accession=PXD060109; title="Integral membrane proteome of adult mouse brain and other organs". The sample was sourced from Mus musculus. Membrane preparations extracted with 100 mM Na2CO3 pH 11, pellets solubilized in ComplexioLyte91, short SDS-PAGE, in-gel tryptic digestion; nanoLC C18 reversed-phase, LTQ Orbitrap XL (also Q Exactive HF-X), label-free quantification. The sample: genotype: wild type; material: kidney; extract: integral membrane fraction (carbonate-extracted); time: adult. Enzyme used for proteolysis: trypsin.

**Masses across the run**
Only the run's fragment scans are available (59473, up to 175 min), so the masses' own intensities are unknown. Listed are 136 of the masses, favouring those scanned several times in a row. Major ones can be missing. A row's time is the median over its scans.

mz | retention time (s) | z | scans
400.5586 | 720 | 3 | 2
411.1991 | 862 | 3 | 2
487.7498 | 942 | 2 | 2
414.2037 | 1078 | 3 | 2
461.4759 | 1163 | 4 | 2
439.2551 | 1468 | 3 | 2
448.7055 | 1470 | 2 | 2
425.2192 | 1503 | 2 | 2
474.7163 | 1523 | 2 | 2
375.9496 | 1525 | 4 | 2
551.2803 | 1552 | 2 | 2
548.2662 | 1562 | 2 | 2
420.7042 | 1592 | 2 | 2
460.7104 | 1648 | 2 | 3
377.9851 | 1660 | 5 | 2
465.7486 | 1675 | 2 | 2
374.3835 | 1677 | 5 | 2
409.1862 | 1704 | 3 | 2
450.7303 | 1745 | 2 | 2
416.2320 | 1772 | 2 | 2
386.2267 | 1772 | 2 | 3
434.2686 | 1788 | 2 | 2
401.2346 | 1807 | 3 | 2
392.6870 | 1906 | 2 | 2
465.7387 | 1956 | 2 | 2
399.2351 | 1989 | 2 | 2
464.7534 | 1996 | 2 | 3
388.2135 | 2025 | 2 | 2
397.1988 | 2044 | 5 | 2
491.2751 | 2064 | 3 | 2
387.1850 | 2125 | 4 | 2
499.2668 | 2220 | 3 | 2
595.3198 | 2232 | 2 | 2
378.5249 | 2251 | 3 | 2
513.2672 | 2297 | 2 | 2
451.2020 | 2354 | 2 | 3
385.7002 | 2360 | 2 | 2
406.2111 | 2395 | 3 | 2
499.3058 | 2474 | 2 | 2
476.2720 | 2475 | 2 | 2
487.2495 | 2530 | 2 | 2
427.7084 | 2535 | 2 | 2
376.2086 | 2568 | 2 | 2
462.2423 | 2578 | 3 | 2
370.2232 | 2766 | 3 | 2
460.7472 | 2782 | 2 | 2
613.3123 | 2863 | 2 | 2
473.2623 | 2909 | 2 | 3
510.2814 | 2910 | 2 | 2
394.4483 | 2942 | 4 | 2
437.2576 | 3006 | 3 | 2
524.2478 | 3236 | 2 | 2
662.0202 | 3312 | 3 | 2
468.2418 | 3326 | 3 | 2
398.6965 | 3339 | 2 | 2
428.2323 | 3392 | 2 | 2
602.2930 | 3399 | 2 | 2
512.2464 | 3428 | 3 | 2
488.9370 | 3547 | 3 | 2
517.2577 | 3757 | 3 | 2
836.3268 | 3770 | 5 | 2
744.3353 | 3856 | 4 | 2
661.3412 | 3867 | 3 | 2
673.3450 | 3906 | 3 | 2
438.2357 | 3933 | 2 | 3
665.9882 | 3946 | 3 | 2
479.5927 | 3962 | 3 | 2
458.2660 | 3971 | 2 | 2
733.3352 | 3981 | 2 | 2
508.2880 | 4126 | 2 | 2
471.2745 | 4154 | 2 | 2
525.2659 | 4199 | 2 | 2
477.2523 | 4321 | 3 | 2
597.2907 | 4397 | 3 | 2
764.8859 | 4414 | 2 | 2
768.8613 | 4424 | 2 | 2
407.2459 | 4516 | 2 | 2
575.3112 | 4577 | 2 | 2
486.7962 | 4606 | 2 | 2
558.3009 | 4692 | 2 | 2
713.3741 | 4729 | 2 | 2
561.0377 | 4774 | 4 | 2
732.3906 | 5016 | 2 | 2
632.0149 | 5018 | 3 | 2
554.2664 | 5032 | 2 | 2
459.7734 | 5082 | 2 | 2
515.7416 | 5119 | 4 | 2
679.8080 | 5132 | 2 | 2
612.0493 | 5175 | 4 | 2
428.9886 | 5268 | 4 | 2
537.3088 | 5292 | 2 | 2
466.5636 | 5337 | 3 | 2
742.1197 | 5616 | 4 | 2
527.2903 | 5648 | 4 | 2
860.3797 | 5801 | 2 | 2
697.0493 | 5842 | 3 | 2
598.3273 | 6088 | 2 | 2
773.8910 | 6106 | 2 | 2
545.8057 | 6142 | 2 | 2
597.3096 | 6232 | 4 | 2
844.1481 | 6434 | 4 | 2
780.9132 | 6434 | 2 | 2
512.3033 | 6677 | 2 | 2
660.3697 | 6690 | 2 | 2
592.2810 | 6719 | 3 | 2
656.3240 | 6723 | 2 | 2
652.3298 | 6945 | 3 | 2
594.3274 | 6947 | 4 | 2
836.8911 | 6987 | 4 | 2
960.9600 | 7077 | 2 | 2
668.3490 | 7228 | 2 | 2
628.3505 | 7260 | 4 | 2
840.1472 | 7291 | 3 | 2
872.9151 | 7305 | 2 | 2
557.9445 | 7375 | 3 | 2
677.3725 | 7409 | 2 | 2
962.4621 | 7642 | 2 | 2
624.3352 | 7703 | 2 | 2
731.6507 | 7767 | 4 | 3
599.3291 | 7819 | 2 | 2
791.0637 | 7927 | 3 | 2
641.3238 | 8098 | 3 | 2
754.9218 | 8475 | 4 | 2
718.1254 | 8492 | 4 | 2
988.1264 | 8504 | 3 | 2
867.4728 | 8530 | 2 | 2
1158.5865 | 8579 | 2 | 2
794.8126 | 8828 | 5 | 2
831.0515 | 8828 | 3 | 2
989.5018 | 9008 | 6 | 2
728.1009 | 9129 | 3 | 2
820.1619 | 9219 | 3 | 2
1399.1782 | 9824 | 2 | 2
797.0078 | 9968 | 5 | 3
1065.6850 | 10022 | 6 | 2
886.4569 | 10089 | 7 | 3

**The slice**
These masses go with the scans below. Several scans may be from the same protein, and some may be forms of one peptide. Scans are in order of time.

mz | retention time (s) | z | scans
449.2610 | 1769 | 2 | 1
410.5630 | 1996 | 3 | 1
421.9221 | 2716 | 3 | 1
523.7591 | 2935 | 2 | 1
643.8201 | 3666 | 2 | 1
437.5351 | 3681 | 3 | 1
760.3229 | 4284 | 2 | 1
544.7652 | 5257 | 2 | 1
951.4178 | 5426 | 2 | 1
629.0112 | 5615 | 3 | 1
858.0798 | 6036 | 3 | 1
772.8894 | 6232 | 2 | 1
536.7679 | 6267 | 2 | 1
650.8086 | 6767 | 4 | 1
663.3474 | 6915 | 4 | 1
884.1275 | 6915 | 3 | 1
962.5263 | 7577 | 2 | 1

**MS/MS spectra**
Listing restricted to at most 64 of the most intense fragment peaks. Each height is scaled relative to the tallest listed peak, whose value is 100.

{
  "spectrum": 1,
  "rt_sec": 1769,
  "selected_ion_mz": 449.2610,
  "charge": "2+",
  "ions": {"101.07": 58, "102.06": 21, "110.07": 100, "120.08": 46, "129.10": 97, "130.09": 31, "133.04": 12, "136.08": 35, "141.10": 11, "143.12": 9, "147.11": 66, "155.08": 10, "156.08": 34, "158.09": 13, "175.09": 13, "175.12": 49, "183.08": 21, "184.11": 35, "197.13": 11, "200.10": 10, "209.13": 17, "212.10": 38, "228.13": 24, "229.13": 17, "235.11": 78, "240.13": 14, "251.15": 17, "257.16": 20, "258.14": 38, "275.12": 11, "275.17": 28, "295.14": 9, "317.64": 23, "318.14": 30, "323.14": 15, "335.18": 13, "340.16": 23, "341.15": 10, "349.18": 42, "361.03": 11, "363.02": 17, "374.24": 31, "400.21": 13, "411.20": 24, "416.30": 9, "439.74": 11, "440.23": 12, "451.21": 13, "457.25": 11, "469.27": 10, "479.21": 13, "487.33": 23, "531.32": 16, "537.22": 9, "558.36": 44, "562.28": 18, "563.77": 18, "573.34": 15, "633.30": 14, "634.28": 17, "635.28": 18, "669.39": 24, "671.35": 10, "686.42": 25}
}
Matched peaks: 175.12: y1, 487.33: y3, 558.36: y4, 686.42: y6, 155.08: b2, 212.10: b3, 340.16: b5, 411.20: b6, 158.09: y1-NH3, 669.39: y6-NH3, 184.11: a3
Best hit: GPGAGARRR [0.30]
Source protein: F-box/LRR-repeat protein 19 (Fbxl19, Q6PB97), if the peptide is right

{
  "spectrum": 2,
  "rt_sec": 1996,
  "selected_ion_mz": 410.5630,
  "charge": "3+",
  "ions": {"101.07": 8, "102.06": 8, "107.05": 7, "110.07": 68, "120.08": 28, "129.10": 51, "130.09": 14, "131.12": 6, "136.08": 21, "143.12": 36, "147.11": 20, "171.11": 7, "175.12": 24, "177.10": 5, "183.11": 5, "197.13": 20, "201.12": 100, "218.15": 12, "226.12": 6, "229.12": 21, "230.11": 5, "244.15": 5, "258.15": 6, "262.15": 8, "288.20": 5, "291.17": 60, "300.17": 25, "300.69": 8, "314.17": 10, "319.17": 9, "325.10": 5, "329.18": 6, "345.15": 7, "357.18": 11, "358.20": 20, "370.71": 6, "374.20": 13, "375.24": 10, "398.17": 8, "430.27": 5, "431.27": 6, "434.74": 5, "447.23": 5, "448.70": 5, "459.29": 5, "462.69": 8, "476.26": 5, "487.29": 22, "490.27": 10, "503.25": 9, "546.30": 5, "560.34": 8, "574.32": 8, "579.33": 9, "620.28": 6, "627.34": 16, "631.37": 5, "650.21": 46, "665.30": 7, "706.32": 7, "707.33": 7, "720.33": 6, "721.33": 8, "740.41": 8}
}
Matched peaks: 147.11: y1, 490.27: b4, 627.34: b5, 314.17: b5++, 740.41: b6, 370.71: b6++, 434.74: b7++, 129.10: y1-H2O, 130.09: y1-NH3, 476.26: b8-H2O++, 101.07: imm(Q), 110.07: imm(H), 136.08: imm(Y)
Best hit: GRLYHLQTNK [0.98]
Source protein: Polypeptide N-acetylgalactosaminyltransferase 11 (Galnt11, Q921L8)

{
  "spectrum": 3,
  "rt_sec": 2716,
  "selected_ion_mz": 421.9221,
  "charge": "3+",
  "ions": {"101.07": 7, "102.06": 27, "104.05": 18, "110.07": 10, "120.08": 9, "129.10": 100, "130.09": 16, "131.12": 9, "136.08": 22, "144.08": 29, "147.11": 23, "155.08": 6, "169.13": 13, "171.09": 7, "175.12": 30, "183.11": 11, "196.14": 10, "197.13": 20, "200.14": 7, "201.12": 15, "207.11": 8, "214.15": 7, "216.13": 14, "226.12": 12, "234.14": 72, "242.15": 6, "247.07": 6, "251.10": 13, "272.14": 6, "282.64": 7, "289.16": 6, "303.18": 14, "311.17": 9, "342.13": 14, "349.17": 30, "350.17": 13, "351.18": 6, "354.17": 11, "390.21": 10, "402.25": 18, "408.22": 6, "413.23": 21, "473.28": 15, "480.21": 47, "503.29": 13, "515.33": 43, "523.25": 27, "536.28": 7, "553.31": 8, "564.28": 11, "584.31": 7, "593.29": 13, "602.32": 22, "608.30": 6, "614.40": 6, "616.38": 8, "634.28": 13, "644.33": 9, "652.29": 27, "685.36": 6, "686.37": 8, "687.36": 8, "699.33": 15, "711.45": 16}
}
Matched peaks: 175.12: y1, 289.16: y2, 402.25: y3, 515.33: y4, 614.40: y5, 711.45: y6, 200.14: b2, 553.31: b5, 272.14: y2-NH3, 183.11: b2-NH3, 408.22: b4-NH3, 536.28: b5-NH3, 101.07: imm(Q)
Best hit: AKPQQPVLINR [0.98]
Source protein: Polypeptide N-acetylgalactosaminyltransferase 11 (Galnt11, Q921L8)

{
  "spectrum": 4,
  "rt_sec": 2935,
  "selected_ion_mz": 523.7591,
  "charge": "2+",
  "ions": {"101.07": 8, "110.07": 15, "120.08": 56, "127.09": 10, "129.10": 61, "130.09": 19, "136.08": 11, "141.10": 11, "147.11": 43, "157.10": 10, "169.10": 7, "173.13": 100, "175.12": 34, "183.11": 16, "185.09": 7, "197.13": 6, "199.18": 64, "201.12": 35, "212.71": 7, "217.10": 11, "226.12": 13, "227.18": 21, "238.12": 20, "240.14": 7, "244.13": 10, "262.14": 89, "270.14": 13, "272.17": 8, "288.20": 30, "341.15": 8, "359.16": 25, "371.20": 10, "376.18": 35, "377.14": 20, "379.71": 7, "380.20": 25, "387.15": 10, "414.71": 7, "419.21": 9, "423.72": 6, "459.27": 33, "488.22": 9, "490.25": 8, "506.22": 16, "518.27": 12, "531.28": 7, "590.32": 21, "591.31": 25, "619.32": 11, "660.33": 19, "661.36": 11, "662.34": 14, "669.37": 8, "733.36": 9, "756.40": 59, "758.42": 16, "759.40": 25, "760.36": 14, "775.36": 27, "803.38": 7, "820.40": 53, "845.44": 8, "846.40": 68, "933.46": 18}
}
Matched peaks: none made
Best hit: no peptide assigned
Some peaks fit a peptide that may have been co-isolated: LLSNTVM[Oxidation]PR, charge 2, m/z 523.79; its peaks: 175.12: y1, 227.18: b2, 272.17: y2, 419.21: y3, 518.27: y4, 619.32: y5, 733.36: y6, 820.40: y7

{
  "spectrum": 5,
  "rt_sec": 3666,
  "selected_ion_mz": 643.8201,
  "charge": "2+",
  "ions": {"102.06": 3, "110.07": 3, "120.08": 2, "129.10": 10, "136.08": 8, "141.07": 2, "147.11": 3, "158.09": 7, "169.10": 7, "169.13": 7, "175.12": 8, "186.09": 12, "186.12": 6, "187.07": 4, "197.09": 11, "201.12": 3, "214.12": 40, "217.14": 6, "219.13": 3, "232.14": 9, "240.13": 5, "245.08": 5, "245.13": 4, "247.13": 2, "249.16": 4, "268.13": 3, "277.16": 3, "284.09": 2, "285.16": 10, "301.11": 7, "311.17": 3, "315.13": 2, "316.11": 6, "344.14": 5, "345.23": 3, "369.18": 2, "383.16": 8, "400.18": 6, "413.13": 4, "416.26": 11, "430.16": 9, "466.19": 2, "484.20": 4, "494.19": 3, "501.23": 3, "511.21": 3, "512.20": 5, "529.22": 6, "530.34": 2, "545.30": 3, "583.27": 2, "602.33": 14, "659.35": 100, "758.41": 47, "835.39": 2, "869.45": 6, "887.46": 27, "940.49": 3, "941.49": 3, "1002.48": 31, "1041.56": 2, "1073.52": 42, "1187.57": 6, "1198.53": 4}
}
Matched peaks: 175.12: y1, 232.14: y2, 345.23: y3, 416.26: y4, 545.30: y5, 602.33: y6, 659.35: y7, 758.41: y8, 887.46: y9, 1002.48: y10, 1073.52: y11, 1187.57: y12, 214.12: b2, 285.16: b3, 400.18: b4, 529.22: b5, 158.09: y1-NH3, 869.45: y9-H2O, 197.09: b2-NH3, 268.13: b3-NH3, 383.16: b4-NH3, 511.21: b5-H2O, 512.20: b5-NH3, 186.12: a2, 501.23: a5, 186.09: NA internal, 187.07: AD internal, 245.08: DE internal, 301.11: NAD internal, 315.13: GGEA internal, 316.11: ADE internal, 344.14: DEV internal, 430.16: NADE internal, 102.06: imm(E)
Best hit: VNADEVGGEALGR [0.99]
Source protein: a variant or close relative of Hemoglobin subunit beta-1 (Hbb-b1, P02088)

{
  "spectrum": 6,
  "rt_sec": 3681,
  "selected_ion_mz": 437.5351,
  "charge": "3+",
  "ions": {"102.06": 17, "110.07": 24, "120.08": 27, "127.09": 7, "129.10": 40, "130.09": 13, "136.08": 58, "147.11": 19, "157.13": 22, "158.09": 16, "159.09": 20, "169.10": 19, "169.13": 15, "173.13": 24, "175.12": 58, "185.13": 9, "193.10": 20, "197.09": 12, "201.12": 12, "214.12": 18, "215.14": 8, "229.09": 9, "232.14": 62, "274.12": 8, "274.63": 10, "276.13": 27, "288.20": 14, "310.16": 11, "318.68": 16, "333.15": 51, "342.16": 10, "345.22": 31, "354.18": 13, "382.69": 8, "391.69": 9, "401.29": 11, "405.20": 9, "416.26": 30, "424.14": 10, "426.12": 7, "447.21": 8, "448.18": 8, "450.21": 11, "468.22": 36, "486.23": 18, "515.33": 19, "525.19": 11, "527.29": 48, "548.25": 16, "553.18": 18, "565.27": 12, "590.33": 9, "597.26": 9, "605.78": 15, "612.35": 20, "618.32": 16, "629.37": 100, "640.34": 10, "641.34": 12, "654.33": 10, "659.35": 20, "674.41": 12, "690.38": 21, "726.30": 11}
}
Relative to scan 5, this peptide measures about 23.96 Da heavier. The peaks in common include scan 5's b2, y1, y2, y3, y4 and y7. Moved by the same mass: that scan's b4 to 424.14, b5 to 553.18.
Matched peaks: 175.12: y1, 232.14: y2, 345.22: y3, 416.26: y4, 659.35: y7, 214.12: b2, 424.14: b4, 553.18: b5, 158.09: y1-NH3, 527.29: y5-H2O, 641.34: y7-H2O, 597.26: y12-H2O++, 197.09: b2-NH3, 525.19: a5, 102.06: imm(E)
Best hit: VNADEVGGEALGR with an aluminium ion in place of three protons (+23.958 Da) (unlocalised) [0.90]
Source protein: a variant or close relative of Hemoglobin subunit beta-1 (Hbb-b1, P02088)

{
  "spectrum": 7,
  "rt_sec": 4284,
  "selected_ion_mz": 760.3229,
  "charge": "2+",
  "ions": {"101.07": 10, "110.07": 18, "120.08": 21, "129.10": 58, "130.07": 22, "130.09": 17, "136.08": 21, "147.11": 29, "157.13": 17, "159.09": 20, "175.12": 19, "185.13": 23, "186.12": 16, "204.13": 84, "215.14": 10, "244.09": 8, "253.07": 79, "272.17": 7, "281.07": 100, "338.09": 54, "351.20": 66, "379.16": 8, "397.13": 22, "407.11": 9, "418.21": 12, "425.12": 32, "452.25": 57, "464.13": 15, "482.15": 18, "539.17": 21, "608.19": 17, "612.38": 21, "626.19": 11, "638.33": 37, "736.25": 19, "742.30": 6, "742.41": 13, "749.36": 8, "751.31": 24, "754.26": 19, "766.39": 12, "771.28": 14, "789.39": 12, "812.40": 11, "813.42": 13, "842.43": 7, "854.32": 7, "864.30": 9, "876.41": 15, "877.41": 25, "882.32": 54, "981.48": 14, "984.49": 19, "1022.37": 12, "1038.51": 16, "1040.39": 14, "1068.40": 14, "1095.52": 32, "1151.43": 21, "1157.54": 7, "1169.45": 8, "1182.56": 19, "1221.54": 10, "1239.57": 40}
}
Matched peaks: 147.11: y1, 204.13: y2, 351.20: y3, 452.25: y4, 638.33: y5, 766.39: y6, 981.48: y8, 1038.51: y9, 1095.52: y10, 1182.56: y11, 1239.57: y12, 281.07: b2, 338.09: b3, 425.12: b4, 482.15: b5, 539.17: b6, 626.19: b7, 754.26: b8, 882.32: b9, 1068.40: b10, 1169.45: b11, 129.10: y1-H2O, 130.09: y1-NH3, 186.12: y2-H2O, 749.36: y6-NH3, 877.41: y7-NH3, 464.13: b5-H2O, 608.19: b7-H2O, 736.25: b8-H2O, 864.30: b9-H2O, 1151.43: b11-H2O, 253.07: a2, 397.13: a4, 854.32: a9, 1040.39: a10, 751.31: prec-H2O++, 101.07: imm(Q), 110.07: imm(H), 120.08: imm(F), 159.09: imm(W)
Best hit: C[Pyro-carbamidomethyl]HGSGGSQQWTFGK [0.75]
Source protein: Polypeptide N-acetylgalactosaminyltransferase 11 (Galnt11, Q921L8), if the peptide is right

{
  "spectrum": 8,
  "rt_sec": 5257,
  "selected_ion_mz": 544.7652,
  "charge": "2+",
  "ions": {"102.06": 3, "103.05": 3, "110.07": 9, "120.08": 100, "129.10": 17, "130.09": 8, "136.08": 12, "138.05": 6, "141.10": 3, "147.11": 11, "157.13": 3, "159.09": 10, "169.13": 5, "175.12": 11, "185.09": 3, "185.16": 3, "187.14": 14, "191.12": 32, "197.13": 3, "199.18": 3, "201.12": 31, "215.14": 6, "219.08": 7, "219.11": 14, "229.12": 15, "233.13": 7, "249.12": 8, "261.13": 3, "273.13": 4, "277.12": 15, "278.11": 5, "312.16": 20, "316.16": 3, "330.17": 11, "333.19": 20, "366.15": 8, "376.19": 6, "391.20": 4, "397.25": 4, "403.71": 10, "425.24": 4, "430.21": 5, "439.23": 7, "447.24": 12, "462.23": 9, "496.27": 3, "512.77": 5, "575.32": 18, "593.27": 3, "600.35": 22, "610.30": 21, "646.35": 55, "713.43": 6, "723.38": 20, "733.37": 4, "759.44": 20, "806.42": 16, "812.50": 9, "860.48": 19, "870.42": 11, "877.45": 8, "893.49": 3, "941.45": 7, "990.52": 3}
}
Matched peaks: 147.11: y1, 333.19: y2, 447.24: y3, 610.30: y4, 723.38: y5, 870.42: y6, 941.45: y7, 219.11: b2, 366.15: b3, 129.10: y1-H2O, 130.09: y1-NH3, 316.16: y2-NH3, 430.21: y3-NH3, 593.27: y4-NH3, 806.42: y6-CH4SO, 877.45: y7-CH4SO, 191.12: a2, 512.77: prec-CH4SO++, 391.20: IYN internal, 120.08: imm(F), 136.08: imm(Y), 159.09: imm(W)
Best hit: FAM[Oxidation]IYNWK [0.99]
Source protein: Thiol methyltransferase 1A2 (Tmt1a2, Q76I24)
Likely also present: FEVIPQSIR, charge 2, m/z 544.81; its peaks: 175.12: y1, 277.12: b2, 376.19: b3, 600.35: y5, 713.43: y6, 812.50: y7

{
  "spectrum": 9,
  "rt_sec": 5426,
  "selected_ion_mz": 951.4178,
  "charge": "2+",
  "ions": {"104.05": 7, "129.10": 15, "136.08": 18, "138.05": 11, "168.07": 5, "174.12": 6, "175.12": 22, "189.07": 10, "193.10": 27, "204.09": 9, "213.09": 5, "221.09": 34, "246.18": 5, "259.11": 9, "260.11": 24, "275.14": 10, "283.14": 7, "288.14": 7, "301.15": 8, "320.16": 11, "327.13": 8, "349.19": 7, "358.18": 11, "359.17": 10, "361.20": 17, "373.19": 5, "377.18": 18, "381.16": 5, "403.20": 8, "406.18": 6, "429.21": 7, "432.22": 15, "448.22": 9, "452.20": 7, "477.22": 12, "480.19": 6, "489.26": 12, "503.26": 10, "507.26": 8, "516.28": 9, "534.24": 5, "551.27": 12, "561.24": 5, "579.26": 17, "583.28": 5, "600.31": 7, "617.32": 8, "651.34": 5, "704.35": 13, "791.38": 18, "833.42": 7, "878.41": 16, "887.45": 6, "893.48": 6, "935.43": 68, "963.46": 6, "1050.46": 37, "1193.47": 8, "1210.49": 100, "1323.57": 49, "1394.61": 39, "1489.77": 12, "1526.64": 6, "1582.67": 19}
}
Matched peaks: 175.12: y1, 361.20: y2, 489.26: y3, 617.32: y4, 704.35: y5, 791.38: y6, 878.41: y7, 935.43: y8, 1050.46: y9, 1210.49: y10, 1323.57: y11, 1394.61: y12, 1582.67: y14, 221.09: b2, 320.16: b3, 377.18: b4, 579.26: b6, 1193.47: y10-NH3, 359.17: b4-H2O, 193.10: a2, 349.19: a4, 551.27: a6, 189.07: GM internal, 260.11: GMA internal, 288.14: VGM internal, 373.19: GMAI internal, 104.05: imm(M), 136.08: imm(Y)
Best hit: GYVGMAIC[Carbamidomethyl]DGSSSQQWR [0.99]
Source protein: Polypeptide N-acetylgalactosaminyltransferase 11 (Galnt11, Q921L8)

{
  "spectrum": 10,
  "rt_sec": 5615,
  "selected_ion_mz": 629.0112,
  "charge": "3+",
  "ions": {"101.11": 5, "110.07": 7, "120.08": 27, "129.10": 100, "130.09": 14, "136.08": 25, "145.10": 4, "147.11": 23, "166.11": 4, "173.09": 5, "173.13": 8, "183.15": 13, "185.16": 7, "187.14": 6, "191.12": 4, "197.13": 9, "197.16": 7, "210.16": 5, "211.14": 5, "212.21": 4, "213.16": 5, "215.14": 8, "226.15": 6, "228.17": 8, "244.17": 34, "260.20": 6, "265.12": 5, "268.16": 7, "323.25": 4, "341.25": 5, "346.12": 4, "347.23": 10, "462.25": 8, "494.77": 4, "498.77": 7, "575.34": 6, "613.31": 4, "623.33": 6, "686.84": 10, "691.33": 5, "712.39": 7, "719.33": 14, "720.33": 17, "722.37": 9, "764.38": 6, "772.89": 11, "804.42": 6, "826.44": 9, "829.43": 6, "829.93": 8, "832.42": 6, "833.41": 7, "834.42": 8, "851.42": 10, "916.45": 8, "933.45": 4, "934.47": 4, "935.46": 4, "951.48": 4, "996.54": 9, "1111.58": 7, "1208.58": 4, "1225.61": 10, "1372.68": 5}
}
Matched peaks: 147.11: y1, 260.20: y2, 347.23: y3, 462.25: y4, 575.34: y5, 712.39: y6, 826.44: y7, 996.54: y9, 498.77: y9++, 1111.58: y10, 1225.61: y11, 613.31: y11++, 1372.68: y12, 686.84: y12++, 722.37: y13++, 772.89: y14++, 829.43: y15++, 228.17: b2, 341.25: b3, 129.10: y1-H2O, 130.09: y1-NH3, 1208.58: y11-NH3, 764.38: y14-NH3++, 210.16: b2-H2O, 211.14: b2-NH3, 323.25: b3-H2O, 804.42: b15-H2O++, 101.11: a1, 623.33: prec-NH3+++, 145.10: TA-CO internal, 173.09: TA internal, 185.16: VI-CO internal, 187.14: IT-CO internal, 197.13: IT-H2O internal, 213.16: VI internal, 215.14: IT internal, 110.07: imm(H), 120.08: imm(F), 829.93: y15++ M+1
Best hit: KVITAFNDGLNHLDSLK [0.99]
Source protein: Hemoglobin subunit beta-1 (Hbb-b1, P02088) (or a close relative)

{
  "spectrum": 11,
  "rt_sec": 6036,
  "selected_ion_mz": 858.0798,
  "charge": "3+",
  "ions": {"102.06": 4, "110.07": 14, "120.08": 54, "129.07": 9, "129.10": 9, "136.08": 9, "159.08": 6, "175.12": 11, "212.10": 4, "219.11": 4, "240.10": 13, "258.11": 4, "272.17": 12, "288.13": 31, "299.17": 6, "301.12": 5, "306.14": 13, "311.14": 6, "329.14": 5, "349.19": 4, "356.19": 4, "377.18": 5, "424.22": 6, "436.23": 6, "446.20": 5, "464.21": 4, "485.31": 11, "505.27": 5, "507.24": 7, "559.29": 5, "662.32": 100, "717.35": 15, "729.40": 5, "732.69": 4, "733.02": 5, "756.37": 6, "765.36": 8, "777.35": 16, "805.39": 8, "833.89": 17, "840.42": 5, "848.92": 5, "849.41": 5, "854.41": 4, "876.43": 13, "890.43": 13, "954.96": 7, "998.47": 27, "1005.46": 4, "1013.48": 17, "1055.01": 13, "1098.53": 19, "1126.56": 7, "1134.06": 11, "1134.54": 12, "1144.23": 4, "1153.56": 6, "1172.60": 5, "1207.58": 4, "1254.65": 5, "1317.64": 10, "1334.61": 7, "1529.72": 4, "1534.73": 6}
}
Matched peaks: 175.12: y1, 436.23: y3, 662.32: y5, 777.35: y6, 876.43: y7, 1013.48: y8, 507.24: y8++, 1126.56: y9, 1254.65: y10, 1529.72: y12, 765.36: y12++, 833.89: y13++, 890.43: y14++, 954.96: y15++, 998.47: y16++, 1055.01: y17++, 1098.53: y18++, 1134.06: y19++, 756.37: y19+++, 1207.58: y20++, 805.39: y20+++, 159.08: b2, 306.14: b3, 377.18: b4, 464.21: b5, 288.13: b3-H2O, 446.20: b5-H2O, 559.29: b6-H2O, 349.19: a4, 219.11: FA internal, 102.06: imm(E), 110.07: imm(H), 120.08: imm(F)
Best hit: GTFASLSELHC[Carbamidomethyl]DKLHVDPENFR [0.99]
Source protein: Hemoglobin subunit beta-1 (Hbb-b1, P02088) (or a close relative)

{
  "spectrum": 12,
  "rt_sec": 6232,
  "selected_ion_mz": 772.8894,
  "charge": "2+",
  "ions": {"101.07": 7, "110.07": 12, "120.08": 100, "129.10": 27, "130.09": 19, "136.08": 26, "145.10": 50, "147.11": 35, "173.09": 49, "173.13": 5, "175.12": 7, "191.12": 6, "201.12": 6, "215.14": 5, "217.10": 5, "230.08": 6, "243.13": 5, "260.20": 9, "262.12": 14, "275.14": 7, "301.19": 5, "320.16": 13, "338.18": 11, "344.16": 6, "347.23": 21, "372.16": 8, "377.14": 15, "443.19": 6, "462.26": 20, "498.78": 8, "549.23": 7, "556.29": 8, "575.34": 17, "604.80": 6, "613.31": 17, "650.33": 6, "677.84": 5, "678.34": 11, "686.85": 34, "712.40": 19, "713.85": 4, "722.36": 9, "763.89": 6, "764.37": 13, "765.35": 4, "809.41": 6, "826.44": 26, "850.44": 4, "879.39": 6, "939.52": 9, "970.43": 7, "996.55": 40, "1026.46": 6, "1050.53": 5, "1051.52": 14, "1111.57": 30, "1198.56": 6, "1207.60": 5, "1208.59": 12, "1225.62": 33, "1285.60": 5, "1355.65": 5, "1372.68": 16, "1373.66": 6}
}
Relative to scan 10, this peptide measures about 340.25 Da lighter. Shared peaks include that scan's y9, y9++, y10, y11, y11++, y12, y12++ and y13++.
Matched peaks: 147.11: y1, 260.20: y2, 347.23: y3, 462.26: y4, 575.34: y5, 712.40: y6, 826.44: y7, 939.52: y8, 996.55: y9, 498.78: y9++, 1111.57: y10, 556.29: y10++, 1225.62: y11, 613.31: y11++, 1372.68: y12, 686.85: y12++, 722.36: y13++, 173.09: b2, 320.16: b3, 549.23: b5, 970.43: b9, 1198.56: b11, 129.10: y1-H2O, 130.09: y1-NH3, 809.41: y7-NH3, 1207.60: y11-H2O, 1208.59: y11-NH3, 604.80: y11-NH3++, 1355.65: y12-NH3, 677.84: y12-H2O++, 678.34: y12-NH3++, 713.85: y13-NH3++, 145.10: a2, 763.89: prec-H2O++, 764.37: prec-NH3++, 173.13: SL-CO internal, 201.12: SL internal, 230.08: ND internal, 262.12: FN internal, 377.14: FND internal, 110.07: imm(H), 120.08: imm(F)
Best hit: TAFNDGLNHLDSLK [0.99]
Source protein: Hemoglobin subunit beta-1 (Hbb-b1, P02088) (or a close relative)

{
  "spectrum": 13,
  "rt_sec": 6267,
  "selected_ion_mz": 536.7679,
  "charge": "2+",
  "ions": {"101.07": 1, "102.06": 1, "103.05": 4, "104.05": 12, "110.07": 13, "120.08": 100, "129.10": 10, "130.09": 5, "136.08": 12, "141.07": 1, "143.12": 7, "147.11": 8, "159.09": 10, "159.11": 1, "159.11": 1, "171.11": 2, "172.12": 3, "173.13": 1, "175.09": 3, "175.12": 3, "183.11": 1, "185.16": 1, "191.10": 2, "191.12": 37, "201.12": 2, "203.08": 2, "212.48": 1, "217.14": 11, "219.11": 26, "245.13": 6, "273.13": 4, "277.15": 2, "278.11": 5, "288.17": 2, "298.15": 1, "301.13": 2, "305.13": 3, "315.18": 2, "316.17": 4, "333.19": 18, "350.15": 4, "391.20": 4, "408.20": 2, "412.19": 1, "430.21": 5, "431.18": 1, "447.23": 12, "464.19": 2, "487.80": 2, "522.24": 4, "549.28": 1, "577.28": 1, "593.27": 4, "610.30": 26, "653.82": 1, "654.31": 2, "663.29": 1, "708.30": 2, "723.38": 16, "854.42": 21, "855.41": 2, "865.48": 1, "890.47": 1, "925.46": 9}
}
Relative to scan 8, the neutral mass is about 15.99 Da lighter. The peaks in common include scan 8's b2, y1, y2, y3, y4 and y5. Moved by the same mass: that scan's b3 to 350.15, y6 to 854.42, y7 to 925.46.
Matched peaks: 147.11: y1, 333.19: y2, 447.23: y3, 610.30: y4, 723.38: y5, 854.42: y6, 925.46: y7, 219.11: b2, 350.15: b3, 129.10: y1-H2O, 130.09: y1-NH3, 316.17: y2-NH3, 430.21: y3-NH3, 593.27: y4-NH3, 191.12: a2, 175.09: AM-CO internal, 203.08: AM internal, 217.14: MI-CO internal, 245.13: MI internal, 273.13: NW-CO internal, 277.15: IY internal, 278.11: YN internal, 301.13: NW internal, 391.20: IYN internal, 408.20: MIY internal, 464.19: YNW internal, 522.24: MIYN internal, 577.28: IYNW internal, 104.05: imm(M), 120.08: imm(F), 136.08: imm(Y), 159.09: imm(W)
Best hit: FAMIYNWK [0.99]
Source protein: Thiol methyltransferase 1A2 (Tmt1a2, Q76I24)

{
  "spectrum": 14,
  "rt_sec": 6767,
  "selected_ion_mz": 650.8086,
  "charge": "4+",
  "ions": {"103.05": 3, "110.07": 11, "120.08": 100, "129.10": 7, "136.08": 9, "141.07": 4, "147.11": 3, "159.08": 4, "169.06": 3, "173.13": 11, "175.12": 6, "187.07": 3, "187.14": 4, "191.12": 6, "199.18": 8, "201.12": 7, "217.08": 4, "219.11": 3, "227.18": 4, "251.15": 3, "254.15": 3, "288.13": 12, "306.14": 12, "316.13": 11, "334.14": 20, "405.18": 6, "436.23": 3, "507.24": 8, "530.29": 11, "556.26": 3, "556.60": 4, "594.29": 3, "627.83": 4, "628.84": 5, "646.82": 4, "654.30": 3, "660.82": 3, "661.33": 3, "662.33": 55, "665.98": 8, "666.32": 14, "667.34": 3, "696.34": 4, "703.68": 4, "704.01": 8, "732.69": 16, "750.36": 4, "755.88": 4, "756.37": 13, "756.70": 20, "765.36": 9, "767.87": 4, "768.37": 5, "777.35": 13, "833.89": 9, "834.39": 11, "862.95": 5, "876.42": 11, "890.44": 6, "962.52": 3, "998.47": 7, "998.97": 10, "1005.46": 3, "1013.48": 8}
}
Against scan 11, this peptide measures about 27.99 Da heavier. Shared peaks include scan 11's y7, y8, y8++, y12++, y13++, y14++, y16++ and y19+++. Moved by the same mass: that scan's b3 to 334.14, b4 to 405.18.
Matched peaks: 175.12: y1, 436.23: y3, 662.33: y5, 777.35: y6, 876.42: y7, 1013.48: y8, 507.24: y8++, 627.83: y10++, 765.36: y12++, 833.89: y13++, 556.26: y13+++, 890.44: y14++, 998.47: y16++, 665.98: y16+++, 703.68: y17+++, 732.69: y18+++, 756.37: y19+++, 187.07: b2, 334.14: b3, 405.18: b4, 169.06: b2-H2O, 316.13: b3-H2O, 159.08: a2, 306.14: a3, 173.13: SL-CO internal, 191.12: FA-CO internal, 201.12: SL internal, 217.08: SE internal, 219.11: FA internal, 251.15: LH internal, 110.07: imm(H), 120.08: imm(F), 556.60: y13+++ M+1, 666.32: y16+++ M+1, 704.01: y17+++ M+1, 756.70: y19+++ M+1, 834.39: y13++ M+1, 998.97: y16++ M+1
Best hit: [Formyl]-GTFASLSELHC[Carbamidomethyl]DKLHVDPENFR [0.75]
Source protein: Hemoglobin subunit beta-1 (Hbb-b1, P02088) (or a close relative), if the peptide is right

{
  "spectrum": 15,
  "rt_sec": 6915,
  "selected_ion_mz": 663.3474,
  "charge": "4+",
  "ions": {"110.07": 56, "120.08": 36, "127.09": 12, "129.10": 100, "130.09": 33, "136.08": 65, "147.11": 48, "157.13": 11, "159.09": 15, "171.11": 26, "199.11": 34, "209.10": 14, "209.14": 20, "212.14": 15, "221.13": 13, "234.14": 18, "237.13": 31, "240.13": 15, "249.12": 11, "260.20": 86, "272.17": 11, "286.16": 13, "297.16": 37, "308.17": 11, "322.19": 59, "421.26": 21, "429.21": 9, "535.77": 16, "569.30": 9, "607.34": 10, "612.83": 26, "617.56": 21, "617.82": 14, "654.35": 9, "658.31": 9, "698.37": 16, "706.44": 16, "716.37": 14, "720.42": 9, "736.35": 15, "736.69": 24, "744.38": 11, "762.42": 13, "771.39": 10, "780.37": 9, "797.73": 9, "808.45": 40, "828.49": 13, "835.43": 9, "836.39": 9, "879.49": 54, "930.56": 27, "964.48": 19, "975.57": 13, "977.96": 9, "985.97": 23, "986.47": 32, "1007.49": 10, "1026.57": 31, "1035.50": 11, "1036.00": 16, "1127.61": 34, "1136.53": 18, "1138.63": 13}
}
Matched peaks: 147.11: y1, 260.20: y2, 828.49: y7, 975.57: y8, 1138.63: y9, 698.37: y11++, 762.42: y12++, 322.19: b3, 421.26: b4, 607.34: b5, 720.42: b6, 835.43: b7, 964.48: b8, 797.73: b19+++, 129.10: y1-H2O, 130.09: y1-NH3, 157.13: a2, 308.17: AHV internal, 110.07: imm(H), 120.08: imm(F), 136.08: imm(Y), 159.09: imm(W)
Best hit: LAHVWLDEYKEQYFSLRPDLK [0.99]
Source protein: Polypeptide N-acetylgalactosaminyltransferase 11 (Galnt11, Q921L8)
Likely also present: TPTFAGGLFSISK, charge 2, m/z 663.36; its peaks: 199.11: b2, 234.14: y2, 808.45: y8, 879.49: y9, 1026.57: y10, 1127.61: y11

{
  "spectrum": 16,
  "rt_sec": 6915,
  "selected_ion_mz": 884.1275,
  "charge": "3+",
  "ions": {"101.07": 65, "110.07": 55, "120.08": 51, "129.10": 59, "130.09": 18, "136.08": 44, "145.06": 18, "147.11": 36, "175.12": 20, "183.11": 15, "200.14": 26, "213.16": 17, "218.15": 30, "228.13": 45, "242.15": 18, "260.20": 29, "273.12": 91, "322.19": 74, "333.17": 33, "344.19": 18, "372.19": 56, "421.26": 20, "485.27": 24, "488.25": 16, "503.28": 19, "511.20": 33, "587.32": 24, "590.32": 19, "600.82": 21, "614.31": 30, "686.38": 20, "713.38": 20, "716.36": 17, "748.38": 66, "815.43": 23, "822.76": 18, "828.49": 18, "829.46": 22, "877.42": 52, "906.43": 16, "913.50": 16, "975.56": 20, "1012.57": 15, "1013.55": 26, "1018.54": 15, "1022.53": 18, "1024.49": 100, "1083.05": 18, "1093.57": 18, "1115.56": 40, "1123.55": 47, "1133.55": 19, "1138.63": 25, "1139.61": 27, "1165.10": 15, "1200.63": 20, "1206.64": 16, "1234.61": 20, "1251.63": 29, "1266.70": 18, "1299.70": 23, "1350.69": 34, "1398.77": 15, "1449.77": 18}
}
The same neutral mass as scan 15, at another charge and at about the same time. Recurring here: scan 15's b3, b4, y1, y2, y7, y8 and y9.
Matched peaks: 147.11: y1, 260.20: y2, 828.49: y7, 975.56: y8, 1138.63: y9, 1266.70: y10, 1022.53: y16++, 1115.56: y17++, 1165.10: y18++, 822.76: y19+++, 322.19: b3, 421.26: b4, 129.10: y1-H2O, 130.09: y1-NH3, 101.07: imm(Q), 110.07: imm(H), 120.08: imm(F), 136.08: imm(Y)
Best hit: LAHVWLDEYKEQYFSLRPDLK [0.90]
Source protein: Polypeptide N-acetylgalactosaminyltransferase 11 (Galnt11, Q921L8)

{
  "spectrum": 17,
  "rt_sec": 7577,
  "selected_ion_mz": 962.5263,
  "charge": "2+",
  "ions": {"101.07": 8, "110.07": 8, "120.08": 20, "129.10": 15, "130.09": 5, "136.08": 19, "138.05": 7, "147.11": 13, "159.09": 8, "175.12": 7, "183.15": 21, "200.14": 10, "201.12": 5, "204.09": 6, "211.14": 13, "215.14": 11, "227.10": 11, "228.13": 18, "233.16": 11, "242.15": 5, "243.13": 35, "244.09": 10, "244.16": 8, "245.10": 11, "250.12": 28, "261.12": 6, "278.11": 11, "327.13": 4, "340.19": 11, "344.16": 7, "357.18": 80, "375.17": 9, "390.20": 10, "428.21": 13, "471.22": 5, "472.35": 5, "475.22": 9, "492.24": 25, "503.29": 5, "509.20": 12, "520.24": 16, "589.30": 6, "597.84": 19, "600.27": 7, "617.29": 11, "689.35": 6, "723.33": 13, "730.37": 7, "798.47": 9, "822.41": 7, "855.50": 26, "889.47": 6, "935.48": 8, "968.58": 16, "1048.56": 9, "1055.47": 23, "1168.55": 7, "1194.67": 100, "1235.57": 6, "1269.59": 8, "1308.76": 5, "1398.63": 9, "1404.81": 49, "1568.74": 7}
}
Matched peaks: 147.11: y1, 472.35: y4, 798.47: y7, 855.50: y8, 968.58: y9, 1194.67: y11, 597.84: y11++, 1404.81: y13, 243.13: b2, 357.18: b3, 520.24: b4, 617.29: b5, 730.37: b6, 129.10: y1-H2O, 130.09: y1-NH3, 600.27: b5-NH3, 215.14: a2, 492.24: a4, 589.30: a5, 183.15: PI-CO internal, 211.14: PI internal, 227.10: PE internal, 244.09: EN internal, 250.12: NY-CO internal, 261.12: YP internal, 278.11: NY internal, 327.13: PND internal, 340.19: IPE internal, 375.17: NYP internal, 136.08: imm(Y)
Best hit: LENYPIPELGPNDVLLK [0.99]
Source protein: Sorbitol dehydrogenase (Sord, Q64442)

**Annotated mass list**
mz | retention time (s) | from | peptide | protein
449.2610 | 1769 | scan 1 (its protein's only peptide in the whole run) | GPGAGARRR (only a guess) | Fbxl19, if the peptide is right (rests on one peptide)
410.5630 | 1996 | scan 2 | GRLYHLQTNK | Galnt11
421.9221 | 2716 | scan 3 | AKPQQPVLINR | Galnt11
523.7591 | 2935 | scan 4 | unknown | -
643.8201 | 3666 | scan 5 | VNADEVGGEALGR | a variant or close relative of Hbb-b1
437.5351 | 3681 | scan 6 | VNADEVGGEALGR with an aluminium ion in place of three protons (+23.958 Da); the site is not settled | a variant or close relative of Hbb-b1
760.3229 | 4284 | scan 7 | C[Pyro-carbamidomethyl]HGSGGSQQWTFGK (uncertain) | Galnt11, if the peptide is right
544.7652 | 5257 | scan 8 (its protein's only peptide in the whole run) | FAM[Oxidation]IYNWK | Tmt1a2 (rests on one peptide)
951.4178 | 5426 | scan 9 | GYVGMAIC[Carbamidomethyl]DGSSSQQWR | Galnt11
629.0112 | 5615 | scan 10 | KVITAFNDGLNHLDSLK | Hbb-b1 (or a close relative)
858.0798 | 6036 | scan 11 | GTFASLSELHC[Carbamidomethyl]DKLHVDPENFR | Hbb-b1 (or a close relative)
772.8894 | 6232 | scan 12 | TAFNDGLNHLDSLK | Hbb-b1 (or a close relative)
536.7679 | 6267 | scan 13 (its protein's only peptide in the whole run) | FAMIYNWK | Tmt1a2 (rests on one peptide)
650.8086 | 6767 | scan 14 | [Formyl]-GTFASLSELHC[Carbamidomethyl]DKLHVDPENFR (uncertain) | Hbb-b1 (or a close relative), if the peptide is right
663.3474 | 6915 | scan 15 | LAHVWLDEYKEQYFSLRPDLK | Galnt11
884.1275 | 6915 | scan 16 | LAHVWLDEYKEQYFSLRPDLK | Galnt11
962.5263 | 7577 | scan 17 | LENYPIPELGPNDVLLK | Sord

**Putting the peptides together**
- Scans 2, 3, 9, 15 and 16: 4 peptides of Polypeptide N-acetylgalactosaminyltransferase 11 (Galnt11, Q921L8). These scans cover residues 402-422, 462-472, 483-492 and 589-605 of its 608 residues. Scan 7 may belong here too.
- Scans 5, 6, 10, 11 and 12: 4 peptides of Hemoglobin subunit beta-1 (Hbb-b1, P02088) or of its close relatives. Scan 14 may belong here too.